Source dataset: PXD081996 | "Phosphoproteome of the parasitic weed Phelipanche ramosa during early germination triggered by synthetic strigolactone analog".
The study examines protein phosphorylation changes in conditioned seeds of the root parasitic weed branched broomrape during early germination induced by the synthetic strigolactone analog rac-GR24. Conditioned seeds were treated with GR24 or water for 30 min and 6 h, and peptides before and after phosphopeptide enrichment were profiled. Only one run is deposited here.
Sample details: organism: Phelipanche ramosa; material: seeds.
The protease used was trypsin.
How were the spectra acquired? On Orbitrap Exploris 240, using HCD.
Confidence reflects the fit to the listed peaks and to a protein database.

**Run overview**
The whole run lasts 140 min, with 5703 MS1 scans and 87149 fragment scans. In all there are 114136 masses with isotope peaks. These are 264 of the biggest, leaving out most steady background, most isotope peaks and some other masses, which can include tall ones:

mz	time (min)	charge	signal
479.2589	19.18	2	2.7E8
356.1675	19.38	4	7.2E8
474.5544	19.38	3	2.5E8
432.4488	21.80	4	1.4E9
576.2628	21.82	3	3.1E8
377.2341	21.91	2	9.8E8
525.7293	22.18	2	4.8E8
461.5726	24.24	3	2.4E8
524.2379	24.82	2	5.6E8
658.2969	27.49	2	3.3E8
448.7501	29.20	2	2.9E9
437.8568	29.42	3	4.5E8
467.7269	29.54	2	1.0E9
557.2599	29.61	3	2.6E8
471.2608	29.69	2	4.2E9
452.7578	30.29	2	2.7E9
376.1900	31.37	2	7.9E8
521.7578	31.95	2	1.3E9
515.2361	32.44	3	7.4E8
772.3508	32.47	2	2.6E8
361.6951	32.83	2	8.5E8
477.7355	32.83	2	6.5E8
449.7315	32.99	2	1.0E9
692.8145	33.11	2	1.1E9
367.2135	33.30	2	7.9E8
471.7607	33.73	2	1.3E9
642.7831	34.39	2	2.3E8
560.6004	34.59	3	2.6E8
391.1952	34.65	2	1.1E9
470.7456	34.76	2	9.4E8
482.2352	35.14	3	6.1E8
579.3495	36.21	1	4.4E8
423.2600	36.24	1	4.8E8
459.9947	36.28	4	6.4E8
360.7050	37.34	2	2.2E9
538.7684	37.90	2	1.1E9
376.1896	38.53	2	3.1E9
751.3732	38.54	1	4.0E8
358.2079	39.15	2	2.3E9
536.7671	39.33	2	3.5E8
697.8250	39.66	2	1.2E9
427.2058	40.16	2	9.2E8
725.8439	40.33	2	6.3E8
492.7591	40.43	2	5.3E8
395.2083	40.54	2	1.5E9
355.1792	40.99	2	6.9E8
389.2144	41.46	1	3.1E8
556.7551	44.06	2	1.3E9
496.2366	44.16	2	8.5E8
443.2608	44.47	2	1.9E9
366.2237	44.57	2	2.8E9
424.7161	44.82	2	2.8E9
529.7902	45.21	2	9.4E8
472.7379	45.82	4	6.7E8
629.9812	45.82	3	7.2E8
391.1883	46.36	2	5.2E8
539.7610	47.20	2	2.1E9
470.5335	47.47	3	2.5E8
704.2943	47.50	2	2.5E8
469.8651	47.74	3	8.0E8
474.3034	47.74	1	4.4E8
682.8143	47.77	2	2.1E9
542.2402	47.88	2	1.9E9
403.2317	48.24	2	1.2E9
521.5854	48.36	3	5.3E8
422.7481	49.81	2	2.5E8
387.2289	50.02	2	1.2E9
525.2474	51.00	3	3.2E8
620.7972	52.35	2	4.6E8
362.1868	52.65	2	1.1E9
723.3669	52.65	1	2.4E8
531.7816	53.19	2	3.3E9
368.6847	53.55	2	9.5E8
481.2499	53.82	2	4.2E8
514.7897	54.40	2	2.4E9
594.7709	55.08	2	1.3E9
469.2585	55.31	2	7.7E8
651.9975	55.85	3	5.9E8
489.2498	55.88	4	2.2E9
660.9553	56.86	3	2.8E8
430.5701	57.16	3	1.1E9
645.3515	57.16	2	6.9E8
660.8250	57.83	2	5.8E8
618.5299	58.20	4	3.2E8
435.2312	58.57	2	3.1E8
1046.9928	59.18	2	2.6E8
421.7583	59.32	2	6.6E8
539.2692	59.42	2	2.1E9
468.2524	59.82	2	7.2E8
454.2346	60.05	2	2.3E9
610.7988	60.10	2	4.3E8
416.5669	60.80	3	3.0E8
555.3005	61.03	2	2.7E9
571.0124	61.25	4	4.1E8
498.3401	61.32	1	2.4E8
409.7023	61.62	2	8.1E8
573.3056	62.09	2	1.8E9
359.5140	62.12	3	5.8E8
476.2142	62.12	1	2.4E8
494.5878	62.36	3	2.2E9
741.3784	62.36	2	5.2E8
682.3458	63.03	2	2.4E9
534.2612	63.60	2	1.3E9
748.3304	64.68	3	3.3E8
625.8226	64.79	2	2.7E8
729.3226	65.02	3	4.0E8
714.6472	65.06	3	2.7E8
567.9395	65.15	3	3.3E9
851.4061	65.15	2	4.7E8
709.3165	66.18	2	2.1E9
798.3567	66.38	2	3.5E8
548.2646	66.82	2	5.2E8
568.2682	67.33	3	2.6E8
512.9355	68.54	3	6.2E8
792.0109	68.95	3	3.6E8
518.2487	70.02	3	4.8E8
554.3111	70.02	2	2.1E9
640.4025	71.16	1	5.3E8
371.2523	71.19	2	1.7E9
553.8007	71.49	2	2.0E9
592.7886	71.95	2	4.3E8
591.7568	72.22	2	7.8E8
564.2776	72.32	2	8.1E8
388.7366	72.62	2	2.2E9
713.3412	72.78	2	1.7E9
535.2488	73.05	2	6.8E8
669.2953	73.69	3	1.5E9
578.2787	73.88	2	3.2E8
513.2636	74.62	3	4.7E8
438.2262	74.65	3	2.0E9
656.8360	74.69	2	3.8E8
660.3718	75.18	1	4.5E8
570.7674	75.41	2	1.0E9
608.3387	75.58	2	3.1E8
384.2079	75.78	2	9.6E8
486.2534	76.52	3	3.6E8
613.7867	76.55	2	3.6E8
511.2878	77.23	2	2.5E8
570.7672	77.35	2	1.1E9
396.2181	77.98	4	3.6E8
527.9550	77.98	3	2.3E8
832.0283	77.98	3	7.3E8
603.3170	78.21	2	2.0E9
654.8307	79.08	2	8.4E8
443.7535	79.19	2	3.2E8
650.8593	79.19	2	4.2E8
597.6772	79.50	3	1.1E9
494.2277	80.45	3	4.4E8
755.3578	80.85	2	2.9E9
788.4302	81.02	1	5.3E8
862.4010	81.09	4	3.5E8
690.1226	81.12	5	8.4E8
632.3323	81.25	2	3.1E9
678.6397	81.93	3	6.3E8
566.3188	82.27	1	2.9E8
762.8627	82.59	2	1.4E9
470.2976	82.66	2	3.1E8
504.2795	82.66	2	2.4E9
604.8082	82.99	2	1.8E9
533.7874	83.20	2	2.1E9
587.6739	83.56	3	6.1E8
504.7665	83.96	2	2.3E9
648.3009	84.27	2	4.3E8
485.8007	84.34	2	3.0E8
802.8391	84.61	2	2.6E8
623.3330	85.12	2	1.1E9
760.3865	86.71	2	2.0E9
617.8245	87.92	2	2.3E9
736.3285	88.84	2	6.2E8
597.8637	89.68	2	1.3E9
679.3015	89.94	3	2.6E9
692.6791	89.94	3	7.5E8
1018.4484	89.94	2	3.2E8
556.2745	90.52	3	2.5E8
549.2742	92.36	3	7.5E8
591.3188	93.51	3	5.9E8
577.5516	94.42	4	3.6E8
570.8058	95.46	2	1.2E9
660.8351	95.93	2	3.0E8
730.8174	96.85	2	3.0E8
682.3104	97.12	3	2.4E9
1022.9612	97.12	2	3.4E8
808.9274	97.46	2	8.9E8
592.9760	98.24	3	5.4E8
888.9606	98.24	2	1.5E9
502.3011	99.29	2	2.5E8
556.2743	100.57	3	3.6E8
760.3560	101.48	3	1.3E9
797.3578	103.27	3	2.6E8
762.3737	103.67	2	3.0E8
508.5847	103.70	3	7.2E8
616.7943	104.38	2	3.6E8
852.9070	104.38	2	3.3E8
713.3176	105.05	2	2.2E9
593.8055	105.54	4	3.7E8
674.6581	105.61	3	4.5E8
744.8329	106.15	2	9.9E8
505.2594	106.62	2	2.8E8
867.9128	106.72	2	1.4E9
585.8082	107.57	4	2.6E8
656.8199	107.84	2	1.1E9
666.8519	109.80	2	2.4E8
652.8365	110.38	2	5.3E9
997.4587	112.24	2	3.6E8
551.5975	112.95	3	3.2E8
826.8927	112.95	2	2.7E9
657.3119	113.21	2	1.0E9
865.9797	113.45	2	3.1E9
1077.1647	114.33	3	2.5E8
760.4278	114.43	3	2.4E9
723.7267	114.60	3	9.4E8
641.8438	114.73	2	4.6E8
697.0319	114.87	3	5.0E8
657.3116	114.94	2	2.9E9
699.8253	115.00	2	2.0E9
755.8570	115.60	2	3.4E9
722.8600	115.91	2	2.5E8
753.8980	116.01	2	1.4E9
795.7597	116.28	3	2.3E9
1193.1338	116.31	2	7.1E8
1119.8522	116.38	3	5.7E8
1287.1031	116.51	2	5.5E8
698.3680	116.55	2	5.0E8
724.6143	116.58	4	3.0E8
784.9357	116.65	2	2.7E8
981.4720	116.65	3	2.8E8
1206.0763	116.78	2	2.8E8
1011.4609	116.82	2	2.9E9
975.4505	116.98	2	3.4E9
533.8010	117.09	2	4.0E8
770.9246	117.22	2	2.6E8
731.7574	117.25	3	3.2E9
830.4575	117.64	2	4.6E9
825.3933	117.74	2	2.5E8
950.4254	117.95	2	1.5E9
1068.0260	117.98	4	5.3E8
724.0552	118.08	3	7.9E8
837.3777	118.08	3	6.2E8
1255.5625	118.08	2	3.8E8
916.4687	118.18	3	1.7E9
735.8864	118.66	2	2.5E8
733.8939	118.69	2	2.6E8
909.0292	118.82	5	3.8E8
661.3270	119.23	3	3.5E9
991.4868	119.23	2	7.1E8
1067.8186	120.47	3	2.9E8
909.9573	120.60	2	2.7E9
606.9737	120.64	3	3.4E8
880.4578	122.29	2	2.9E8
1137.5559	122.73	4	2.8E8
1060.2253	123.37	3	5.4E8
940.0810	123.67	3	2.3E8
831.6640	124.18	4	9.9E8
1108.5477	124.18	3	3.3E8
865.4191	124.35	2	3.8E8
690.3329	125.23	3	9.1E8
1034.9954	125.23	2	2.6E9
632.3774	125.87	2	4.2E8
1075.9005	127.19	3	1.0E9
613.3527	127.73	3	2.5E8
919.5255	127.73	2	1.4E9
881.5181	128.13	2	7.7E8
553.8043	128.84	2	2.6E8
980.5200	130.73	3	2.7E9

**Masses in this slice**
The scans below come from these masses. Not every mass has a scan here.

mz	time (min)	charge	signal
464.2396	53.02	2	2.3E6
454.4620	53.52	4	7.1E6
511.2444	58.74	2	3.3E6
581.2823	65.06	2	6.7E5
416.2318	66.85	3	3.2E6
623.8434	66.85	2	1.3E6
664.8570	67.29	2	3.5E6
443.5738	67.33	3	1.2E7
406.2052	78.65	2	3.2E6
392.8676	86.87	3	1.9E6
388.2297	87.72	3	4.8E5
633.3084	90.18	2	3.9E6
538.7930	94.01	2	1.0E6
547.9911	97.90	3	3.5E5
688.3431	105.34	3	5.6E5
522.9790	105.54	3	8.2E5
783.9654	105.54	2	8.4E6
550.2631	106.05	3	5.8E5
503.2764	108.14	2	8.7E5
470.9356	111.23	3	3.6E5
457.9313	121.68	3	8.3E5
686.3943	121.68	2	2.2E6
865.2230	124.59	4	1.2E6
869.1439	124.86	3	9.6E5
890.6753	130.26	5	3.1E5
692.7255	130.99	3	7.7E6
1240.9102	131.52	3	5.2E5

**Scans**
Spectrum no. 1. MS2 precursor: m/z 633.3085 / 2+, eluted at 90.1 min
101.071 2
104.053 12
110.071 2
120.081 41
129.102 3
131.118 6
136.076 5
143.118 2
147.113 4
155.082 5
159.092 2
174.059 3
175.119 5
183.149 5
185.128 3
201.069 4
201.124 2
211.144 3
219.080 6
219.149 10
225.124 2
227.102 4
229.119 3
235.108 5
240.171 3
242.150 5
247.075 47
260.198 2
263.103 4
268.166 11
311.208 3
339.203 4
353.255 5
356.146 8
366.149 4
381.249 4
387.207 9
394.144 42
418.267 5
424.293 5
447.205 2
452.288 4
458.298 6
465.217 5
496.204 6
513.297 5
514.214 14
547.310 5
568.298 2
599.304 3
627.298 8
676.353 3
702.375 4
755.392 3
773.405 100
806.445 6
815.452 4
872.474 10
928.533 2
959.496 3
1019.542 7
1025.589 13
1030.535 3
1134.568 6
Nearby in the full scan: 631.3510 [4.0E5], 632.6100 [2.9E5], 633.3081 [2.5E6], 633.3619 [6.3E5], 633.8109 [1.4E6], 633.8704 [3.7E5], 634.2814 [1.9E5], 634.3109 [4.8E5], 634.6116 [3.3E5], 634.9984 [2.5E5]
First choice: no confident match

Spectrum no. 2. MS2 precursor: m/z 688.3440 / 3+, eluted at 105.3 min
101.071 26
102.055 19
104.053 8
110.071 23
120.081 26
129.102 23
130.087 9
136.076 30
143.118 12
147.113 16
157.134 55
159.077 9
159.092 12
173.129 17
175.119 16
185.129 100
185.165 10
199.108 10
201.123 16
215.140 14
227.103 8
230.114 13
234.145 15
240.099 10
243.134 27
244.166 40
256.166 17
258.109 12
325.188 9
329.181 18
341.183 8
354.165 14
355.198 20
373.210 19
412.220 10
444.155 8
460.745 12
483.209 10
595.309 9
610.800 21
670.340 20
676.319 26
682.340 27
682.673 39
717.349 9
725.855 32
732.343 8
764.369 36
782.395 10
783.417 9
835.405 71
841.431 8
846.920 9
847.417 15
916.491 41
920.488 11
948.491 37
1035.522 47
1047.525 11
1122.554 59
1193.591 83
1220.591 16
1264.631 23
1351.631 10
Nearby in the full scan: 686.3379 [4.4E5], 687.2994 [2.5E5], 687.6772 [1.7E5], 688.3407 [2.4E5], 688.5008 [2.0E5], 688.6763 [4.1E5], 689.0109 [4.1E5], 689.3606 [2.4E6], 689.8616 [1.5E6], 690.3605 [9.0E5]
First choice: QELEIVMGNEHISFTTSK [99%]
Fragment assignments:
101.071	a1
102.055	immonium E
104.053	immonium M
110.071	immonium H
120.081	immonium F
129.102	y1-H2O
130.087	y1-NH3
147.113	y1
159.092	y3-H2O++
230.114	a2
234.145	y2
240.099	b2-H2O
258.109	b2
354.165	b3-NH3
460.745	y8++
483.209	b4-NH3
595.309	b5-H2O
610.800	y11++
670.340	y6
676.319	y12++
682.340	p-H2O+++
682.673	p-NH3+++
725.855	y13++
732.343	b13-NH3++
782.395	y14++
783.417	y7
846.920	y15++
847.417	y15++ isotope
920.488	y8
1220.591	y11
1351.631	y12

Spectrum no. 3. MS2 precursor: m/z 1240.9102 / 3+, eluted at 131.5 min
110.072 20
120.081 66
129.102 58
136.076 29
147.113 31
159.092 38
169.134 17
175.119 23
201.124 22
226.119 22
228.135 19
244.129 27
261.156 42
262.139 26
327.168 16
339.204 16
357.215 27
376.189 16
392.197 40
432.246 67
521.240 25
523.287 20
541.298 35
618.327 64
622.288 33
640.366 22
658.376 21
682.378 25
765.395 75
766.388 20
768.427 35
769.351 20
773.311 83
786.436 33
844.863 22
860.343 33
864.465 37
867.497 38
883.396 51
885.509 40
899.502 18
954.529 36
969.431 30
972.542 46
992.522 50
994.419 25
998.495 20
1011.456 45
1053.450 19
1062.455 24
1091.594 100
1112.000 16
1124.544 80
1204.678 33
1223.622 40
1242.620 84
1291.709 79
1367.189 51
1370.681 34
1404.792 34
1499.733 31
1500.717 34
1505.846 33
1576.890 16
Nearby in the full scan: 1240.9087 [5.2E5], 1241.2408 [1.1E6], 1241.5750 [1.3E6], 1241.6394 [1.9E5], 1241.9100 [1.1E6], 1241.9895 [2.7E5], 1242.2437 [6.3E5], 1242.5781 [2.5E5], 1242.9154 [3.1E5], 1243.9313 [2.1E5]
First choice: DKLPDIGSEYEGDADTVMDAVEFVLQNFTEMNK [90%]
Fragment assignments:
120.081	immonium F
129.102	y1-H2O
136.076	immonium Y
147.113	y1
226.119	b2-H2O
244.129	b2
261.156	y2
339.204	b3-H2O
357.215	b3
376.189	internal-VEF
392.197	y3
521.240	y4
622.288	y5
682.378	b6
769.351	y6
844.863	b16-H2O++
883.396	y7
1011.456	y8
1053.450	b20-NH3++
1124.544	y9
1223.622	y10
1370.681	y11
1499.733	y12

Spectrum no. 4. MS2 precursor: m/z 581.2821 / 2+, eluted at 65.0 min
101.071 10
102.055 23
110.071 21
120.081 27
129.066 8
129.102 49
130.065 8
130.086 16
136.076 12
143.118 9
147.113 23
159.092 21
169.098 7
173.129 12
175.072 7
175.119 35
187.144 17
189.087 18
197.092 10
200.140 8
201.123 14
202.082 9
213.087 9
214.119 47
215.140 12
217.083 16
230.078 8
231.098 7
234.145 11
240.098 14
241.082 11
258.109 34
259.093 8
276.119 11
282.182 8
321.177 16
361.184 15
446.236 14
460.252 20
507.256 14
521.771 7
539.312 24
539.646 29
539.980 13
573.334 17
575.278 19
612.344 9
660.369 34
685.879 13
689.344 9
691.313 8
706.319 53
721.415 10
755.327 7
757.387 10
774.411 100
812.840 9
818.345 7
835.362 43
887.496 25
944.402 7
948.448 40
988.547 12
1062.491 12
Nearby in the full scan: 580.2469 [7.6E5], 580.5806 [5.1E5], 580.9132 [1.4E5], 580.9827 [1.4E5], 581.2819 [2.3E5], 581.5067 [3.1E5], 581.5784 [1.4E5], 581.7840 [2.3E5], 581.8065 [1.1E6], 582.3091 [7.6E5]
First choice: VNLEMEAAER [99%]
Fragment assignments:
102.055	immonium E
175.119	y1
197.092	b2-NH3
214.119	b2
446.236	y4
575.278	y5
706.319	y6
835.362	y7
948.448	y8
1062.491	y9

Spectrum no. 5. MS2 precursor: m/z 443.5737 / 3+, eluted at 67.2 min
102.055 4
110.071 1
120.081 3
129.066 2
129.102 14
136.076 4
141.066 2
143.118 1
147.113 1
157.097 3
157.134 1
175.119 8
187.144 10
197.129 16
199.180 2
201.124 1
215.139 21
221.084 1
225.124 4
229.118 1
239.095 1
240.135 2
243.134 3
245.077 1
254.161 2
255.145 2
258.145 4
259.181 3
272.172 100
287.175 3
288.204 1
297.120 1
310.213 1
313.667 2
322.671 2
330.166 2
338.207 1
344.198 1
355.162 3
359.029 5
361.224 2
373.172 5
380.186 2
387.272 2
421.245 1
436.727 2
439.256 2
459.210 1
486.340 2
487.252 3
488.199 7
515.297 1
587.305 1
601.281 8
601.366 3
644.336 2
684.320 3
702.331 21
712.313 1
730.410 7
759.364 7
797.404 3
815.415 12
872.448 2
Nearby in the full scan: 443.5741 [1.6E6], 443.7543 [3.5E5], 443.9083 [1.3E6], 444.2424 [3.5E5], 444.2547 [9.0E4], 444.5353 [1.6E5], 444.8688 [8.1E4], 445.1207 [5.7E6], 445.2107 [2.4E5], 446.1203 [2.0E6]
First choice: ELLTLDEKN(+0.98)PR [99%]
Fragment assignments:
102.055	a1
175.119	y1
201.124	internal-LD-CO
215.139	a2
225.124	b2-H2O
229.118	internal-LD
240.135	internal-EK-H2O
243.134	b2
245.077	internal-DE
254.161	y2-H2O
255.145	y2-NH3
258.145	internal-EK
272.172	y2
313.667	y5-H2O++
322.671	y5++
330.166	internal-TLD
338.207	b3-H2O
355.162	internal-DEK-H2O
373.172	internal-DEK
380.186	y6++
436.727	y7++
439.256	b4-H2O
459.210	internal-TLDE
487.252	y8++
488.199	internal-DEKN(+0.98)
515.297	y4
644.336	y5
759.364	y6
872.448	y7

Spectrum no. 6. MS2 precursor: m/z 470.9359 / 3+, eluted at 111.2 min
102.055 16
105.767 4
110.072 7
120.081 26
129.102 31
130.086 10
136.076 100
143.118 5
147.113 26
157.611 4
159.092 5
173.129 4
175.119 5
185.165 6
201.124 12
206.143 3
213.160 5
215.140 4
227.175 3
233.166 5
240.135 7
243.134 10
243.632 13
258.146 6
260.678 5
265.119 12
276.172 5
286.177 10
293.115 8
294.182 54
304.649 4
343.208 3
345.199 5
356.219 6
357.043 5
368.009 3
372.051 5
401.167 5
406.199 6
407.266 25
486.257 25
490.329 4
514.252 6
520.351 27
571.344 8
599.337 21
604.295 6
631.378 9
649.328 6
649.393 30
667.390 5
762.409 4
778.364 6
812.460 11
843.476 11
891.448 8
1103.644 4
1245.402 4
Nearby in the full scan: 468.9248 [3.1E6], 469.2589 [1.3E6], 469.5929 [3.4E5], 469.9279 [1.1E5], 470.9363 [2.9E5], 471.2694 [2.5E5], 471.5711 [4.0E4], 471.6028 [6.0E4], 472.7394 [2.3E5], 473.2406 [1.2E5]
First choice: LKEDIYEIIFK [99%]
Fragment assignments:
102.055	immonium E
120.081	immonium F
129.102	y1-H2O
130.086	y1-NH3
136.076	immonium Y
147.113	y1
215.140	internal-EI-CO
227.175	internal-II
240.135	internal-KE-H2O
243.134	internal-EI
243.632	b4++
258.146	internal-KE
260.678	y4++
265.119	internal-YE-CO
276.172	y2-H2O
293.115	internal-YE
294.182	y2
356.219	internal-EII
406.199	internal-IYE
407.266	y3
486.257	b4
520.351	y4
571.344	a5
599.337	b5
631.378	y5-H2O
649.393	y5
762.409	b6
812.460	y6
891.448	b7

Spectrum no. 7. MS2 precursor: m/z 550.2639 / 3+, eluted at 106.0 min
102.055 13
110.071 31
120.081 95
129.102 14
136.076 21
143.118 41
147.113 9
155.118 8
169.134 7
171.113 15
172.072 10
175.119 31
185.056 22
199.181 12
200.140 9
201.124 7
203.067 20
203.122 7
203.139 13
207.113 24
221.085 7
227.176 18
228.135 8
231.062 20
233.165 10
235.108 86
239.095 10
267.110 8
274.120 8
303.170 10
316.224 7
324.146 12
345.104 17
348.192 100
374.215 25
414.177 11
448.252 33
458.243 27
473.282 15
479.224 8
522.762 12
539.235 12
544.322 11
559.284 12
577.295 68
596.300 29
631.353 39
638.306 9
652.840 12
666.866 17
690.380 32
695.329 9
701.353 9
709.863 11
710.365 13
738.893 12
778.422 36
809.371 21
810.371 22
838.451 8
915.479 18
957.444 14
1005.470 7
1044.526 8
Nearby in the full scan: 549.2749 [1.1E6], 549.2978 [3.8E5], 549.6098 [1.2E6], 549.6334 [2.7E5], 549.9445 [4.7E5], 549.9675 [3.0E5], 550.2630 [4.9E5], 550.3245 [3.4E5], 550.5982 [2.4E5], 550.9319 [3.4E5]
First choice: DDNLFEHFSAVAQR [99%]
Fragment assignments:
102.055	immonium E
110.071	immonium H
120.081	immonium F
175.119	y1
203.067	a2
231.062	b2
345.104	b3
374.215	y3
414.177	internal-FEH
458.243	y8++
473.282	y4
522.762	y9++
544.322	y5
596.300	y10++
631.353	y6
652.840	y11++
701.353	y12-NH3++
709.863	y12++
710.365	y12++ isotope
778.422	y7
915.479	y8
1044.526	y9

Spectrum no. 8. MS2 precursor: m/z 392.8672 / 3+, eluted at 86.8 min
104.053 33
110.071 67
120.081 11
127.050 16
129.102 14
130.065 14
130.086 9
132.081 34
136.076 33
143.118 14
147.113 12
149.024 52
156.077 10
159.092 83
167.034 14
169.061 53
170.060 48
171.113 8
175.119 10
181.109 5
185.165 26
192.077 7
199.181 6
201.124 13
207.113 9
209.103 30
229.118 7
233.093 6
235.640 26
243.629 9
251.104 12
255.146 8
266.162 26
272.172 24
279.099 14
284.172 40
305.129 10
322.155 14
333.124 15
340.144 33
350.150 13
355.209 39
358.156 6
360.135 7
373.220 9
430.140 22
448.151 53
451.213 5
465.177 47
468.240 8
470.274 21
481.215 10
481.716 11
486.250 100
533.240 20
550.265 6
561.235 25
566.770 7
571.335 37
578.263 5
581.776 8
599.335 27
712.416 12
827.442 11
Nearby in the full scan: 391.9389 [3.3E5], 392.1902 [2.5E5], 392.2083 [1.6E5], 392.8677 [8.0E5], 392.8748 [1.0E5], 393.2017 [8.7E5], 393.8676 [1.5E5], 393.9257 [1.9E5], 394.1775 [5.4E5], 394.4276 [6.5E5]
First choice: WYDLIMAHK [99%]
Fragment assignments:
104.053	immonium M
110.071	immonium H
129.102	y1-H2O
130.086	y1-NH3
136.076	immonium Y
147.113	y1
159.092	immonium W
243.629	y4++
266.162	y2-H2O
284.172	y2
322.155	a2
340.144	internal-MAH
350.150	b2
355.209	y3
465.177	b3
468.240	y4-H2O
486.250	y4
550.265	a4
578.263	b4
599.335	y5
712.416	y6
827.442	y7

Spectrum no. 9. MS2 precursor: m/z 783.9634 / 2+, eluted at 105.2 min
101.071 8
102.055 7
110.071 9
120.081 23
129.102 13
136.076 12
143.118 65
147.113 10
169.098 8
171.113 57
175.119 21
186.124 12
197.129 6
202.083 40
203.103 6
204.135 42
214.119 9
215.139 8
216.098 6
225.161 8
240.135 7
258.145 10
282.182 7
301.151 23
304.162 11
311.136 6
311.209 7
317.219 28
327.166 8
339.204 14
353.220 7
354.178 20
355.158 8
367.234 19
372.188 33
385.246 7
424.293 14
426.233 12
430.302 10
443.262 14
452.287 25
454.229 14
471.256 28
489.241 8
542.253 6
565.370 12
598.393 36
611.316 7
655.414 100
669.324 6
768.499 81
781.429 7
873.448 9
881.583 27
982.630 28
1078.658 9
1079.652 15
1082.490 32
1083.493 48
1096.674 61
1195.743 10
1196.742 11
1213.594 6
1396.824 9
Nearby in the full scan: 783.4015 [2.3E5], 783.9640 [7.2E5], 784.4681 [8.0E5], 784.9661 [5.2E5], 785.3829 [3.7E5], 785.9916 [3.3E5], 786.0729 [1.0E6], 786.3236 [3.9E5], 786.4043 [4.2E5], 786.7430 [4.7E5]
First choice: AVSNVNTIIGPALIGK [99%]
Fragment assignments:
129.102	y1-H2O
143.118	a2
147.113	y1
169.098	internal-PA
171.113	b2
186.124	y2-H2O
197.129	internal-TI-H2O
202.083	internal-SN
204.135	y2
214.119	internal-NV
215.139	internal-TI
216.098	internal-NT
240.135	b3-H2O
258.145	b3
282.182	internal-PAL
301.151	internal-VSN
317.219	y3
339.204	internal-IGPA
354.178	b4-H2O
355.158	b4-NH3
372.188	b4
385.246	internal-TIIG
430.302	y4
443.262	a5
452.287	internal-PALIG
454.229	b5-NH3
471.256	b5
598.393	y6
655.414	y7
669.324	b7-NH3
768.499	y8
881.583	y9
982.630	y10
1078.658	y11-H2O
1079.652	y11-NH3
1096.674	y11
1195.743	y12
1196.742	y12 isotope
1396.824	y14

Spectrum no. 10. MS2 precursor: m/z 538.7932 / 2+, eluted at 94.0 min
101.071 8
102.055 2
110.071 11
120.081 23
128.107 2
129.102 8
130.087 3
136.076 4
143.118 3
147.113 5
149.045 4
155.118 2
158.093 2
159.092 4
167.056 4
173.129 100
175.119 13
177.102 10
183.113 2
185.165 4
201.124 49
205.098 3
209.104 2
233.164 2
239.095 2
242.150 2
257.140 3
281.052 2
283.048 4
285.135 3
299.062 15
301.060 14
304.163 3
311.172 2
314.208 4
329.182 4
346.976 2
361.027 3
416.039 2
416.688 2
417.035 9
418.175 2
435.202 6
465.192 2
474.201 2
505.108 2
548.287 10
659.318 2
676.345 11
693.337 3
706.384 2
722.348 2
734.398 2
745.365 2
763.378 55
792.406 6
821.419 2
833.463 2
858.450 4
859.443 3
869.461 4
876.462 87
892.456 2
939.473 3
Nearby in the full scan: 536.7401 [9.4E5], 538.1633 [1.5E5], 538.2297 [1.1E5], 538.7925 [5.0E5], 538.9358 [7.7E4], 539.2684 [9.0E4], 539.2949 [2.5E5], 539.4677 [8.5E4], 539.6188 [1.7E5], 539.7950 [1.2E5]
First choice: unknown

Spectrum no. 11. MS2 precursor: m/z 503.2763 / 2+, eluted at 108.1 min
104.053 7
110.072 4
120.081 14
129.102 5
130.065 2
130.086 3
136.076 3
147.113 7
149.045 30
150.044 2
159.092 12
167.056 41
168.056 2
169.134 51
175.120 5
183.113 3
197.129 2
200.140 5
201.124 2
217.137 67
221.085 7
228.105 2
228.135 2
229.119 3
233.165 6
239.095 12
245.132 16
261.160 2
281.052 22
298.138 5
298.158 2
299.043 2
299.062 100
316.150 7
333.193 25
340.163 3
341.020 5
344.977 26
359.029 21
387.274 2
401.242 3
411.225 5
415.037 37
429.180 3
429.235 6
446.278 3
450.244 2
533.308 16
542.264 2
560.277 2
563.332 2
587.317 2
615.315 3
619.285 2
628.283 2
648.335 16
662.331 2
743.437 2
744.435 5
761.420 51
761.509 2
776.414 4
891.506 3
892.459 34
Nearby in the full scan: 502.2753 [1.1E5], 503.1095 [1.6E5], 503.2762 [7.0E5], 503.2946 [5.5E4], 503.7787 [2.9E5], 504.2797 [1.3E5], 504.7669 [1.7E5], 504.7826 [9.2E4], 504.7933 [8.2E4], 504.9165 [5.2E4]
First choice: LMIDSLWK [99%]
Fragment assignments:
104.053	immonium M
129.102	y1-H2O
130.086	y1-NH3
147.113	y1
159.092	immonium W
217.137	a2
245.132	b2
298.138	internal-IDS-H2O
316.150	internal-IDS
333.193	y2
429.235	internal-IDSL
446.278	y3
533.308	y4
542.264	b5-H2O
560.277	b5
648.335	y5
761.420	y6
892.459	y7

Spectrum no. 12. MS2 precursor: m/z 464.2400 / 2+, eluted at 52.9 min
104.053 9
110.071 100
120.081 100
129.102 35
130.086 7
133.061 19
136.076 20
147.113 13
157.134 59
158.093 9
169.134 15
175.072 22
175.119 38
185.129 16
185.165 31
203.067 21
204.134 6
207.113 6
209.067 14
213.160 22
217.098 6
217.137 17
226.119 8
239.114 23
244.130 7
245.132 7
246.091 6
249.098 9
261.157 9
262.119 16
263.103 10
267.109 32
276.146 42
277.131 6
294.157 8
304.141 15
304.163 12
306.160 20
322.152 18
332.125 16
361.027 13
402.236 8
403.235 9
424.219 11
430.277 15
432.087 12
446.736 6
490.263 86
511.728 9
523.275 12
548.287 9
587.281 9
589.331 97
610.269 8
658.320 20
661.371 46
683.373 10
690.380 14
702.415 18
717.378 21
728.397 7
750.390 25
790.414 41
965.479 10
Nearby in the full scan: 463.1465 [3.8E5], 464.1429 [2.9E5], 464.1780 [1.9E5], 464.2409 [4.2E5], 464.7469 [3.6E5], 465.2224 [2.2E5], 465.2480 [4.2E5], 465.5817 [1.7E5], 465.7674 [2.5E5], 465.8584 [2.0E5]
First choice: HELLEMR [98%]
Fragment assignments:
104.053	immonium M
110.071	immonium H
158.093	y1-NH3
175.119	y1
239.114	a2
249.098	b2-H2O
267.109	b2
306.160	y2
548.287	y4
661.371	y5
790.414	y6

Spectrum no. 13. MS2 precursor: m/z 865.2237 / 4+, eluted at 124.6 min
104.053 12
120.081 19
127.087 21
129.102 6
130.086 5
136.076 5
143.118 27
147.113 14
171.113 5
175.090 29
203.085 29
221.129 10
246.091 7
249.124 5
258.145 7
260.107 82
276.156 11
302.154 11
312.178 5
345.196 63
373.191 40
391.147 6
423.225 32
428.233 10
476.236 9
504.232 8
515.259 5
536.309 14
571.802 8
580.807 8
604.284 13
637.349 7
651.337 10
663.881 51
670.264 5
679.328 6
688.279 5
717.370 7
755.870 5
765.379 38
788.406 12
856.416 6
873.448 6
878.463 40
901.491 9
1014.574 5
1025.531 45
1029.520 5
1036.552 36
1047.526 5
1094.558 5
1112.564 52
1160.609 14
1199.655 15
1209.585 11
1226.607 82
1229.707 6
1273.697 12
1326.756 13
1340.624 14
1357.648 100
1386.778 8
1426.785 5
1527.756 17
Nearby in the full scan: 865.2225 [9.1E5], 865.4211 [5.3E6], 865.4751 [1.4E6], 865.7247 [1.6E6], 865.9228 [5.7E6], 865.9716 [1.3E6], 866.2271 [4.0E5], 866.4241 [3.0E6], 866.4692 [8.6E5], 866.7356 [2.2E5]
First choice: TFSGNRPSLSILLPSLNAYNIGQLLAIYEHR [90%]
Fragment assignments:
120.081	immonium F
136.076	immonium Y
221.129	a2
249.124	b2
312.178	y2
515.259	b10-H2O++
571.802	b11-H2O++
580.807	b11++
604.284	y4
637.349	b12++
717.370	y5
788.406	y6
901.491	y7
1014.574	y8
1029.520	b10-H2O
1036.552	y18++
1047.526	b10
1160.609	b11
1199.655	y10
1273.697	b12
1386.778	b13
1426.785	y12
Likely interfering peptide: AMGIMNSFINDIFEK (2+), giving y1 147.113, b2 203.085, b3 260.107, y2 276.156, b4 373.191, y3 423.225, b5 504.232, y4 536.309, y5 651.337, y6 765.379, y7 878.463, y8 1025.531, y9 1112.564, y10 1226.607, y11 1357.648, y13 1527.756

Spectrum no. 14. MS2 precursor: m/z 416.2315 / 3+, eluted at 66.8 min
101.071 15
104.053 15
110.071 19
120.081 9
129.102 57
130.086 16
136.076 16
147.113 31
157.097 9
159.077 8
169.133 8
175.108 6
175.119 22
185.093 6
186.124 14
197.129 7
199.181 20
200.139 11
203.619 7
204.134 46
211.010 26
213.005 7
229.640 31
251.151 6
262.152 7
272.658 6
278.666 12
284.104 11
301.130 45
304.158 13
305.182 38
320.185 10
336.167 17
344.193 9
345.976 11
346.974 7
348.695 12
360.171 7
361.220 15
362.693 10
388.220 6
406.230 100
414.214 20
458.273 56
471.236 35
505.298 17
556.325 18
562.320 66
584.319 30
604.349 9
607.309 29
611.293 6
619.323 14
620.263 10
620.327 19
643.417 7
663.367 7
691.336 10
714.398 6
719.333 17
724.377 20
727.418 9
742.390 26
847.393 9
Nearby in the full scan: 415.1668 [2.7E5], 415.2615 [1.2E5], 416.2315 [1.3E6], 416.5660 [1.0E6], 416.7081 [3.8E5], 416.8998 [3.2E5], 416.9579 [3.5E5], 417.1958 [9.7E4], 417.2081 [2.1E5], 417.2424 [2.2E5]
First choice: YHLGLTGVTTGK [99%]
Fragment assignments:
110.071	immonium H
129.102	y1-H2O
130.086	y1-NH3
136.076	immonium Y
147.113	y1
157.097	internal-GV
159.077	internal-TG
186.124	y2-H2O
203.619	y4++
204.134	y2
251.151	internal-HL
272.658	y6-H2O++
301.130	b2
305.182	y3
362.693	b7-H2O++
388.220	y4-H2O
406.230	y4
414.214	b3
471.236	b4
505.298	y5
556.325	a5
562.320	y6
584.319	b5
663.367	y7
714.398	a7
724.377	b7-H2O
742.390	b7

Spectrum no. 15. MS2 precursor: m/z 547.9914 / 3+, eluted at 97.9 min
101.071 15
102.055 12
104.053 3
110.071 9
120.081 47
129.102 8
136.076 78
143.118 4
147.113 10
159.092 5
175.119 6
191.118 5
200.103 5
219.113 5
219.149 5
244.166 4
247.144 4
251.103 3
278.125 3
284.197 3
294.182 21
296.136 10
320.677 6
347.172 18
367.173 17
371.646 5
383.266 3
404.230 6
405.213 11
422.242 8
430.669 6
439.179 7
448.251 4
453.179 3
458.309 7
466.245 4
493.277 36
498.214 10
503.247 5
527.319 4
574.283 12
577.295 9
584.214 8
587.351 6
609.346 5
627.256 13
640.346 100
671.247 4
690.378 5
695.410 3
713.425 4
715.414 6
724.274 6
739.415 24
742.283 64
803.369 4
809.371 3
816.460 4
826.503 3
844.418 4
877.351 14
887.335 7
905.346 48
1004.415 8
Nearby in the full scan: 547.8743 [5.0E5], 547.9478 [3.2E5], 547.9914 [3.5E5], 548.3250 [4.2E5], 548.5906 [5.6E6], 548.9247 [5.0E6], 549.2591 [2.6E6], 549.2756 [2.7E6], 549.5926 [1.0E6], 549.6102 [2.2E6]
First choice: KGELVVSITQEGLLR [40%] or KGELVVSLTQEAVLR [35%] or something else [25%]
Fragment assignments (first sequence):
101.071	immonium Q
102.055	immonium E
175.119	y1
294.182	y5++
458.309	y4
527.319	b5
587.351	y5
695.410	b7-H2O
713.425	b7
715.414	y6
816.460	y7
826.503	b8

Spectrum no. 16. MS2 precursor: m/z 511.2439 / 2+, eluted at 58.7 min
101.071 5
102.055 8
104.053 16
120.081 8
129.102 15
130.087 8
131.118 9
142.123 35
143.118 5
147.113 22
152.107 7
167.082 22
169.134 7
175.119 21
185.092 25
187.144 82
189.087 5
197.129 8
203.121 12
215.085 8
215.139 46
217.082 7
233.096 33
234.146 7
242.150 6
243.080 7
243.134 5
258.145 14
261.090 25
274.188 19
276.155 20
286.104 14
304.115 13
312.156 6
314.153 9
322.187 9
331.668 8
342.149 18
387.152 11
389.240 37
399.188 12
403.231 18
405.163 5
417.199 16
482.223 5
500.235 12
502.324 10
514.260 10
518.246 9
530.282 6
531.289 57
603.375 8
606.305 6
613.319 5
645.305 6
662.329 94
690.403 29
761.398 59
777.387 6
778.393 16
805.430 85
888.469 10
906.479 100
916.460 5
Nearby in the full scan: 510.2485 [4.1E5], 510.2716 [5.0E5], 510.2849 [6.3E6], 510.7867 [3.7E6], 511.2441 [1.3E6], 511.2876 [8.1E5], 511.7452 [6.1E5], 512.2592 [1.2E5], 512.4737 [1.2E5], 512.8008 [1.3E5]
First choice: EMVMQEVR [99%]
Fragment assignments:
101.071	immonium Q
102.055	a1
104.053	immonium M
175.119	y1
233.096	a2
243.080	b2-H2O
261.090	b2
274.188	y2
331.668	y5++
342.149	b3-H2O
403.231	y3
514.260	y4-NH3
531.289	y4
645.305	y5-NH3
662.329	y5
761.398	y6

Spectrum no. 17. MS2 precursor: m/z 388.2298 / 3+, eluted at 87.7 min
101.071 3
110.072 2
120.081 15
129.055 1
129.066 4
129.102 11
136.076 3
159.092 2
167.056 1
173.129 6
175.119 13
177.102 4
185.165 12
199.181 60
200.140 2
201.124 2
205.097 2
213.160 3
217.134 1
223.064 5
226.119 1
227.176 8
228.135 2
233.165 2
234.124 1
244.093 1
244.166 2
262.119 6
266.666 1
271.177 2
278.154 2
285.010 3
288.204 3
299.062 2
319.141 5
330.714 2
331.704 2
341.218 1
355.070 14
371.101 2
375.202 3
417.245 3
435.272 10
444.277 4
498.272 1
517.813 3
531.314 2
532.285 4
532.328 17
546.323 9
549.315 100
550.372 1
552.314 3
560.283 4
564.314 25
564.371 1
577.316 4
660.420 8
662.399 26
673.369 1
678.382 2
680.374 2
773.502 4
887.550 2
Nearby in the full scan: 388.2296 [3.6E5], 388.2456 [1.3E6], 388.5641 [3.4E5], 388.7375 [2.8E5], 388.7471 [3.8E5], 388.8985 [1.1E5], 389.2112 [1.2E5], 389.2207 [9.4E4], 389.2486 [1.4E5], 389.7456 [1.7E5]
First choice: AGFNIKPLFR [95%]
Fragment assignments:
101.071	a2
120.081	immonium F
129.066	b2
175.119	y1
266.666	y4++
319.141	internal-GFN
330.714	y5++
375.202	internal-FNI
435.272	y3
444.277	y7++
517.813	y8++
532.328	y4
546.323	y9++
660.420	y5
773.502	y6
887.550	y7

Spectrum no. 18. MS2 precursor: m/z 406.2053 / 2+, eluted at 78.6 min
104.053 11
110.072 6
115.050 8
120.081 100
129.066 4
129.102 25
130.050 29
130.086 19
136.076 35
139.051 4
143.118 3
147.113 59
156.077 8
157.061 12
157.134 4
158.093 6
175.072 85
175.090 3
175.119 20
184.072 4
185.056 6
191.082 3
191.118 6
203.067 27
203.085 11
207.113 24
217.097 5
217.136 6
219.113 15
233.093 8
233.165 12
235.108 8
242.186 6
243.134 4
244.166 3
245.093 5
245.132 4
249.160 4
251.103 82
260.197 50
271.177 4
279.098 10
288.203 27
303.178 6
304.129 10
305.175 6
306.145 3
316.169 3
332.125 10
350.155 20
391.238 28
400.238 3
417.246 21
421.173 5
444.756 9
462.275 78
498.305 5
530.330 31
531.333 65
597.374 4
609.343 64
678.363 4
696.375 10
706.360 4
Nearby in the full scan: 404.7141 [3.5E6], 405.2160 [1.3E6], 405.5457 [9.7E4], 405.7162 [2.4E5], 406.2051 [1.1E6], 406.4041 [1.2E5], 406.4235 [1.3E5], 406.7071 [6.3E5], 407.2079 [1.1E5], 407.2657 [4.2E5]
First choice: DSFAMLK [99%]
Fragment assignments:
104.053	immonium M
120.081	immonium F
129.102	y1-H2O
130.086	y1-NH3
147.113	y1
175.072	a2
175.090	internal-AM-CO
185.056	b2-H2O
191.118	internal-FA-CO
203.067	b2
203.085	internal-AM
207.113	internal-SF-CO
217.097	internal-SF-H2O
217.136	internal-ML-CO
219.113	internal-FA
235.108	internal-SF
242.186	y2-H2O
245.132	internal-ML
260.197	y2
305.175	y5++
306.145	internal-SFA
316.169	internal-AML
332.125	b3-H2O
350.155	internal-FAM
391.238	y3
421.173	b4
462.275	y4
609.343	y5
678.363	y6-H2O
696.375	y6

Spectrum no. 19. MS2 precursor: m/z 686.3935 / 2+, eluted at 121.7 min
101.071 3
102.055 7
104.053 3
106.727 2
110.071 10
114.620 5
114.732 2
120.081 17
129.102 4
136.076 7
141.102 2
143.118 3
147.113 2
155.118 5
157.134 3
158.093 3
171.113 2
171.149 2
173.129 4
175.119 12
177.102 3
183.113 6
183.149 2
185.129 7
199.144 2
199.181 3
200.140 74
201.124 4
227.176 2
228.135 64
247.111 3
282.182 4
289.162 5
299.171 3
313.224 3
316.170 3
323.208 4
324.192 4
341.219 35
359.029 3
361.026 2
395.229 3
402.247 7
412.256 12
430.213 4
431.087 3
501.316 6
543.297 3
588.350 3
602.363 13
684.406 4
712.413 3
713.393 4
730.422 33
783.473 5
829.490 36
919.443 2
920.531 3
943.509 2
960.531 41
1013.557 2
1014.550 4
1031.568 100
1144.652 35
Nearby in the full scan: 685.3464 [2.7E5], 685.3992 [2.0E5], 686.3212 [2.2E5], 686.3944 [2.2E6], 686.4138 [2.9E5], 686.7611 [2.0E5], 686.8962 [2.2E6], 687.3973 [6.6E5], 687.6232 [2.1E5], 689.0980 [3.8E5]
First choice: NLIAMVQTIVNR [98%]
Fragment assignments:
101.071	immonium Q
104.053	immonium M
157.134	internal-IA-CO
158.093	y1-NH3
175.119	y1
185.129	internal-IA
199.181	internal-LI-CO
200.140	a2
227.176	internal-LI
228.135	b2
289.162	y2
313.224	a3
316.170	internal-IAM
323.208	b3-H2O
324.192	b3-NH3
341.219	b3
395.229	b4-NH3
412.256	b4
430.213	internal-AMVQ
501.316	y4
543.297	b5
602.363	y5
712.413	y6-H2O
713.393	y6-NH3
730.422	y6
829.490	y7
943.509	y8-NH3
960.531	y8
1013.557	y9-H2O
1014.550	y9-NH3
1031.568	y9
1144.652	y10

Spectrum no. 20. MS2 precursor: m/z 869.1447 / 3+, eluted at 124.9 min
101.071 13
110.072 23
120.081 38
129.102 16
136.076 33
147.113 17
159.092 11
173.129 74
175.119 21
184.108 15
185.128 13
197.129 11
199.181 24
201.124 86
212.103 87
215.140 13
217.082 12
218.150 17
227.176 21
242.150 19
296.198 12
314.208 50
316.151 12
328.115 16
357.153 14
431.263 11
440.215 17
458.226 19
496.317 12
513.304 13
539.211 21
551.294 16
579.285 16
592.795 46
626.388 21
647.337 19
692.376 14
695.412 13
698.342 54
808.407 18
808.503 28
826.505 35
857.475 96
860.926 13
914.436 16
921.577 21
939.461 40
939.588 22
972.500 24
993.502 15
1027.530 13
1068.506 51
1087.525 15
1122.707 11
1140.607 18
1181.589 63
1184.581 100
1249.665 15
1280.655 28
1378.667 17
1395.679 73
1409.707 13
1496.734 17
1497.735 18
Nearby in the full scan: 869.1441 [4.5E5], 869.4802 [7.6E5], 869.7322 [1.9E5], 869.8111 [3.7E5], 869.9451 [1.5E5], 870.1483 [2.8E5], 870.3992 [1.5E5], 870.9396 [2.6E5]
First choice: TVLLSIQALLSAPNPDDPLSDNIAK [99%]
Fragment assignments:
101.071	immonium Q
129.102	y1-H2O
147.113	y1
173.129	a2
184.108	internal-PN-CO
185.128	internal-AL
199.181	internal-LL-CO
201.124	b2
212.103	internal-PN
218.150	y2
227.176	internal-LL
242.150	internal-IQ
296.198	b3-H2O
314.208	b3
316.151	internal-LSD
328.115	internal-PDD
496.317	b5-H2O
539.211	internal-PNPDD
592.795	y11++
647.337	y6
698.342	y13++
826.505	b8
857.475	y8
921.577	b9-H2O
939.588	b9
972.500	y9
1087.525	y10
1184.581	y11
1395.679	y13

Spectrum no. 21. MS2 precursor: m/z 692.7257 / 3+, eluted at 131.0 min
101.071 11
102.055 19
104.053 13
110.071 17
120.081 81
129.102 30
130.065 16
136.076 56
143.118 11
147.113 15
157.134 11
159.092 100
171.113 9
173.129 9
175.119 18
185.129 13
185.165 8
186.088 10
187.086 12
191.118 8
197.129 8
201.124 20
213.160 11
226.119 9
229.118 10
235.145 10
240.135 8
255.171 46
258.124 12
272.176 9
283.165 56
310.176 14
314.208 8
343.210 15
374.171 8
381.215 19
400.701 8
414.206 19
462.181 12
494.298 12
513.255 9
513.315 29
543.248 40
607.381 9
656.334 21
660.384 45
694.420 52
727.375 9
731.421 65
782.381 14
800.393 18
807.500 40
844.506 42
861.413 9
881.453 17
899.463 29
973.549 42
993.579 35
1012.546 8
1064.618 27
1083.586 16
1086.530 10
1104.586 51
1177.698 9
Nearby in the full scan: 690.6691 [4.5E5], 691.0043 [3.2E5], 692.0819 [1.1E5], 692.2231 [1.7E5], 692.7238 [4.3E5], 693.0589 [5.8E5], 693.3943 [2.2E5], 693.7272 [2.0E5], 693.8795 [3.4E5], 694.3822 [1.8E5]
First choice: EKDGIWAVLAWLSILAYK [99%]
Fragment assignments:
102.055	a1
129.102	y1-H2O
136.076	immonium Y
147.113	y1
159.092	immonium W
240.135	b2-H2O
310.176	y2
314.208	internal-LSI
381.215	y3
400.701	b7++
494.298	y4
607.381	y5
694.420	y6
782.381	b7-H2O
800.393	b7
807.500	y7
881.453	b8-H2O
899.463	b8
993.579	y8
1012.546	b9
1064.618	y9
1083.586	b10
1177.698	y10

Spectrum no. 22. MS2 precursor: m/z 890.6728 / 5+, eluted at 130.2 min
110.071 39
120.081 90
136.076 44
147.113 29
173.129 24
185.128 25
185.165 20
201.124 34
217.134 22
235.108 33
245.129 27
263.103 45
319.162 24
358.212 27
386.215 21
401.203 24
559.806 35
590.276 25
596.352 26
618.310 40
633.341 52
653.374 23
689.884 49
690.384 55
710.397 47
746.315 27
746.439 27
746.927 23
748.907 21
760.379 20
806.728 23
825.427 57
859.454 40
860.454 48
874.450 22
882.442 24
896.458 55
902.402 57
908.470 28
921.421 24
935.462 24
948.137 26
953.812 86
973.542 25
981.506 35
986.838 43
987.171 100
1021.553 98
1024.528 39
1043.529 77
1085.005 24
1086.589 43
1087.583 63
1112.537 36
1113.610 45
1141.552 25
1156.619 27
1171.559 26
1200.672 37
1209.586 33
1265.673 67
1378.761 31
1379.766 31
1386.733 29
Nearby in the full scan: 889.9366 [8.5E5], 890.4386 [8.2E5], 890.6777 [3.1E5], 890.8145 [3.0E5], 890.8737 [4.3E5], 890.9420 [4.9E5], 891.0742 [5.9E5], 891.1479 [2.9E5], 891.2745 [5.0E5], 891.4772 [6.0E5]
First choice: FFSLHYLLPFILVGASLLHLAALHQYGSNNPLGVHSEMDK [90%]
Fragment assignments:
110.071	immonium H
120.081	immonium F
136.076	immonium Y
147.113	y1
358.212	internal-LPF
559.806	b9++
633.341	b10++
689.884	b11++
690.384	b11++ isotope
746.315	y6
806.728	y22+++
902.402	y8
908.470	b7
953.812	y27+++
986.838	y28+++
987.171	y28+++ isotope
1021.553	b8
1024.528	y29+++
1112.537	y10
1209.586	y22++
1265.673	b10
1378.761	b11
1379.766	b11 isotope

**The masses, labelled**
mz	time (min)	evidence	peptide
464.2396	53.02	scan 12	HELLEMR
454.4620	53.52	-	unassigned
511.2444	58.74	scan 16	EMVMQEVR
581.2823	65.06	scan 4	VNLEMEAAER
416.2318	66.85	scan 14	YHLGLTGVTTGK
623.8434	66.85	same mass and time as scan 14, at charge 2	YHLGLTGVTTGK
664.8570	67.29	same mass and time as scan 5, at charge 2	ELLTLDEKN(+0.98)PR
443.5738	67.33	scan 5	ELLTLDEKN(+0.98)PR
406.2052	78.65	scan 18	DSFAMLK
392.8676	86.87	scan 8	WYDLIMAHK
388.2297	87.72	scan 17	AGFNIKPLFR
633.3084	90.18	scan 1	unassigned
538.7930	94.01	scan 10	unassigned
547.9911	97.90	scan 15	KGELVVSITQEGLLR (only a guess)
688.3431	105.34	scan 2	QELEIVMGNEHISFTTSK
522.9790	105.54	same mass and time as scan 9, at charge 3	AVSNVNTIIGPALIGK
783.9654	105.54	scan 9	AVSNVNTIIGPALIGK
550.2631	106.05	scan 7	DDNLFEHFSAVAQR
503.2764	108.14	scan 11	LMIDSLWK
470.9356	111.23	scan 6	LKEDIYEIIFK
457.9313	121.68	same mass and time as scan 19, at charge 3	NLIAMVQTIVNR
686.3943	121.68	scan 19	NLIAMVQTIVNR
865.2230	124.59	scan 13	TFSGNRPSLSILLPSLNAYNIGQLLAIYEHR
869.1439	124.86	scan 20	TVLLSIQALLSAPNPDDPLSDNIAK
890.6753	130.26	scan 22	FFSLHYLLPFILVGASLLHLAALHQYGSNNPLGVHSEMDK
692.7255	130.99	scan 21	EKDGIWAVLAWLSILAYK
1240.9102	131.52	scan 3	DKLPDIGSEYEGDADTVMDAVEFVLQNFTEMNK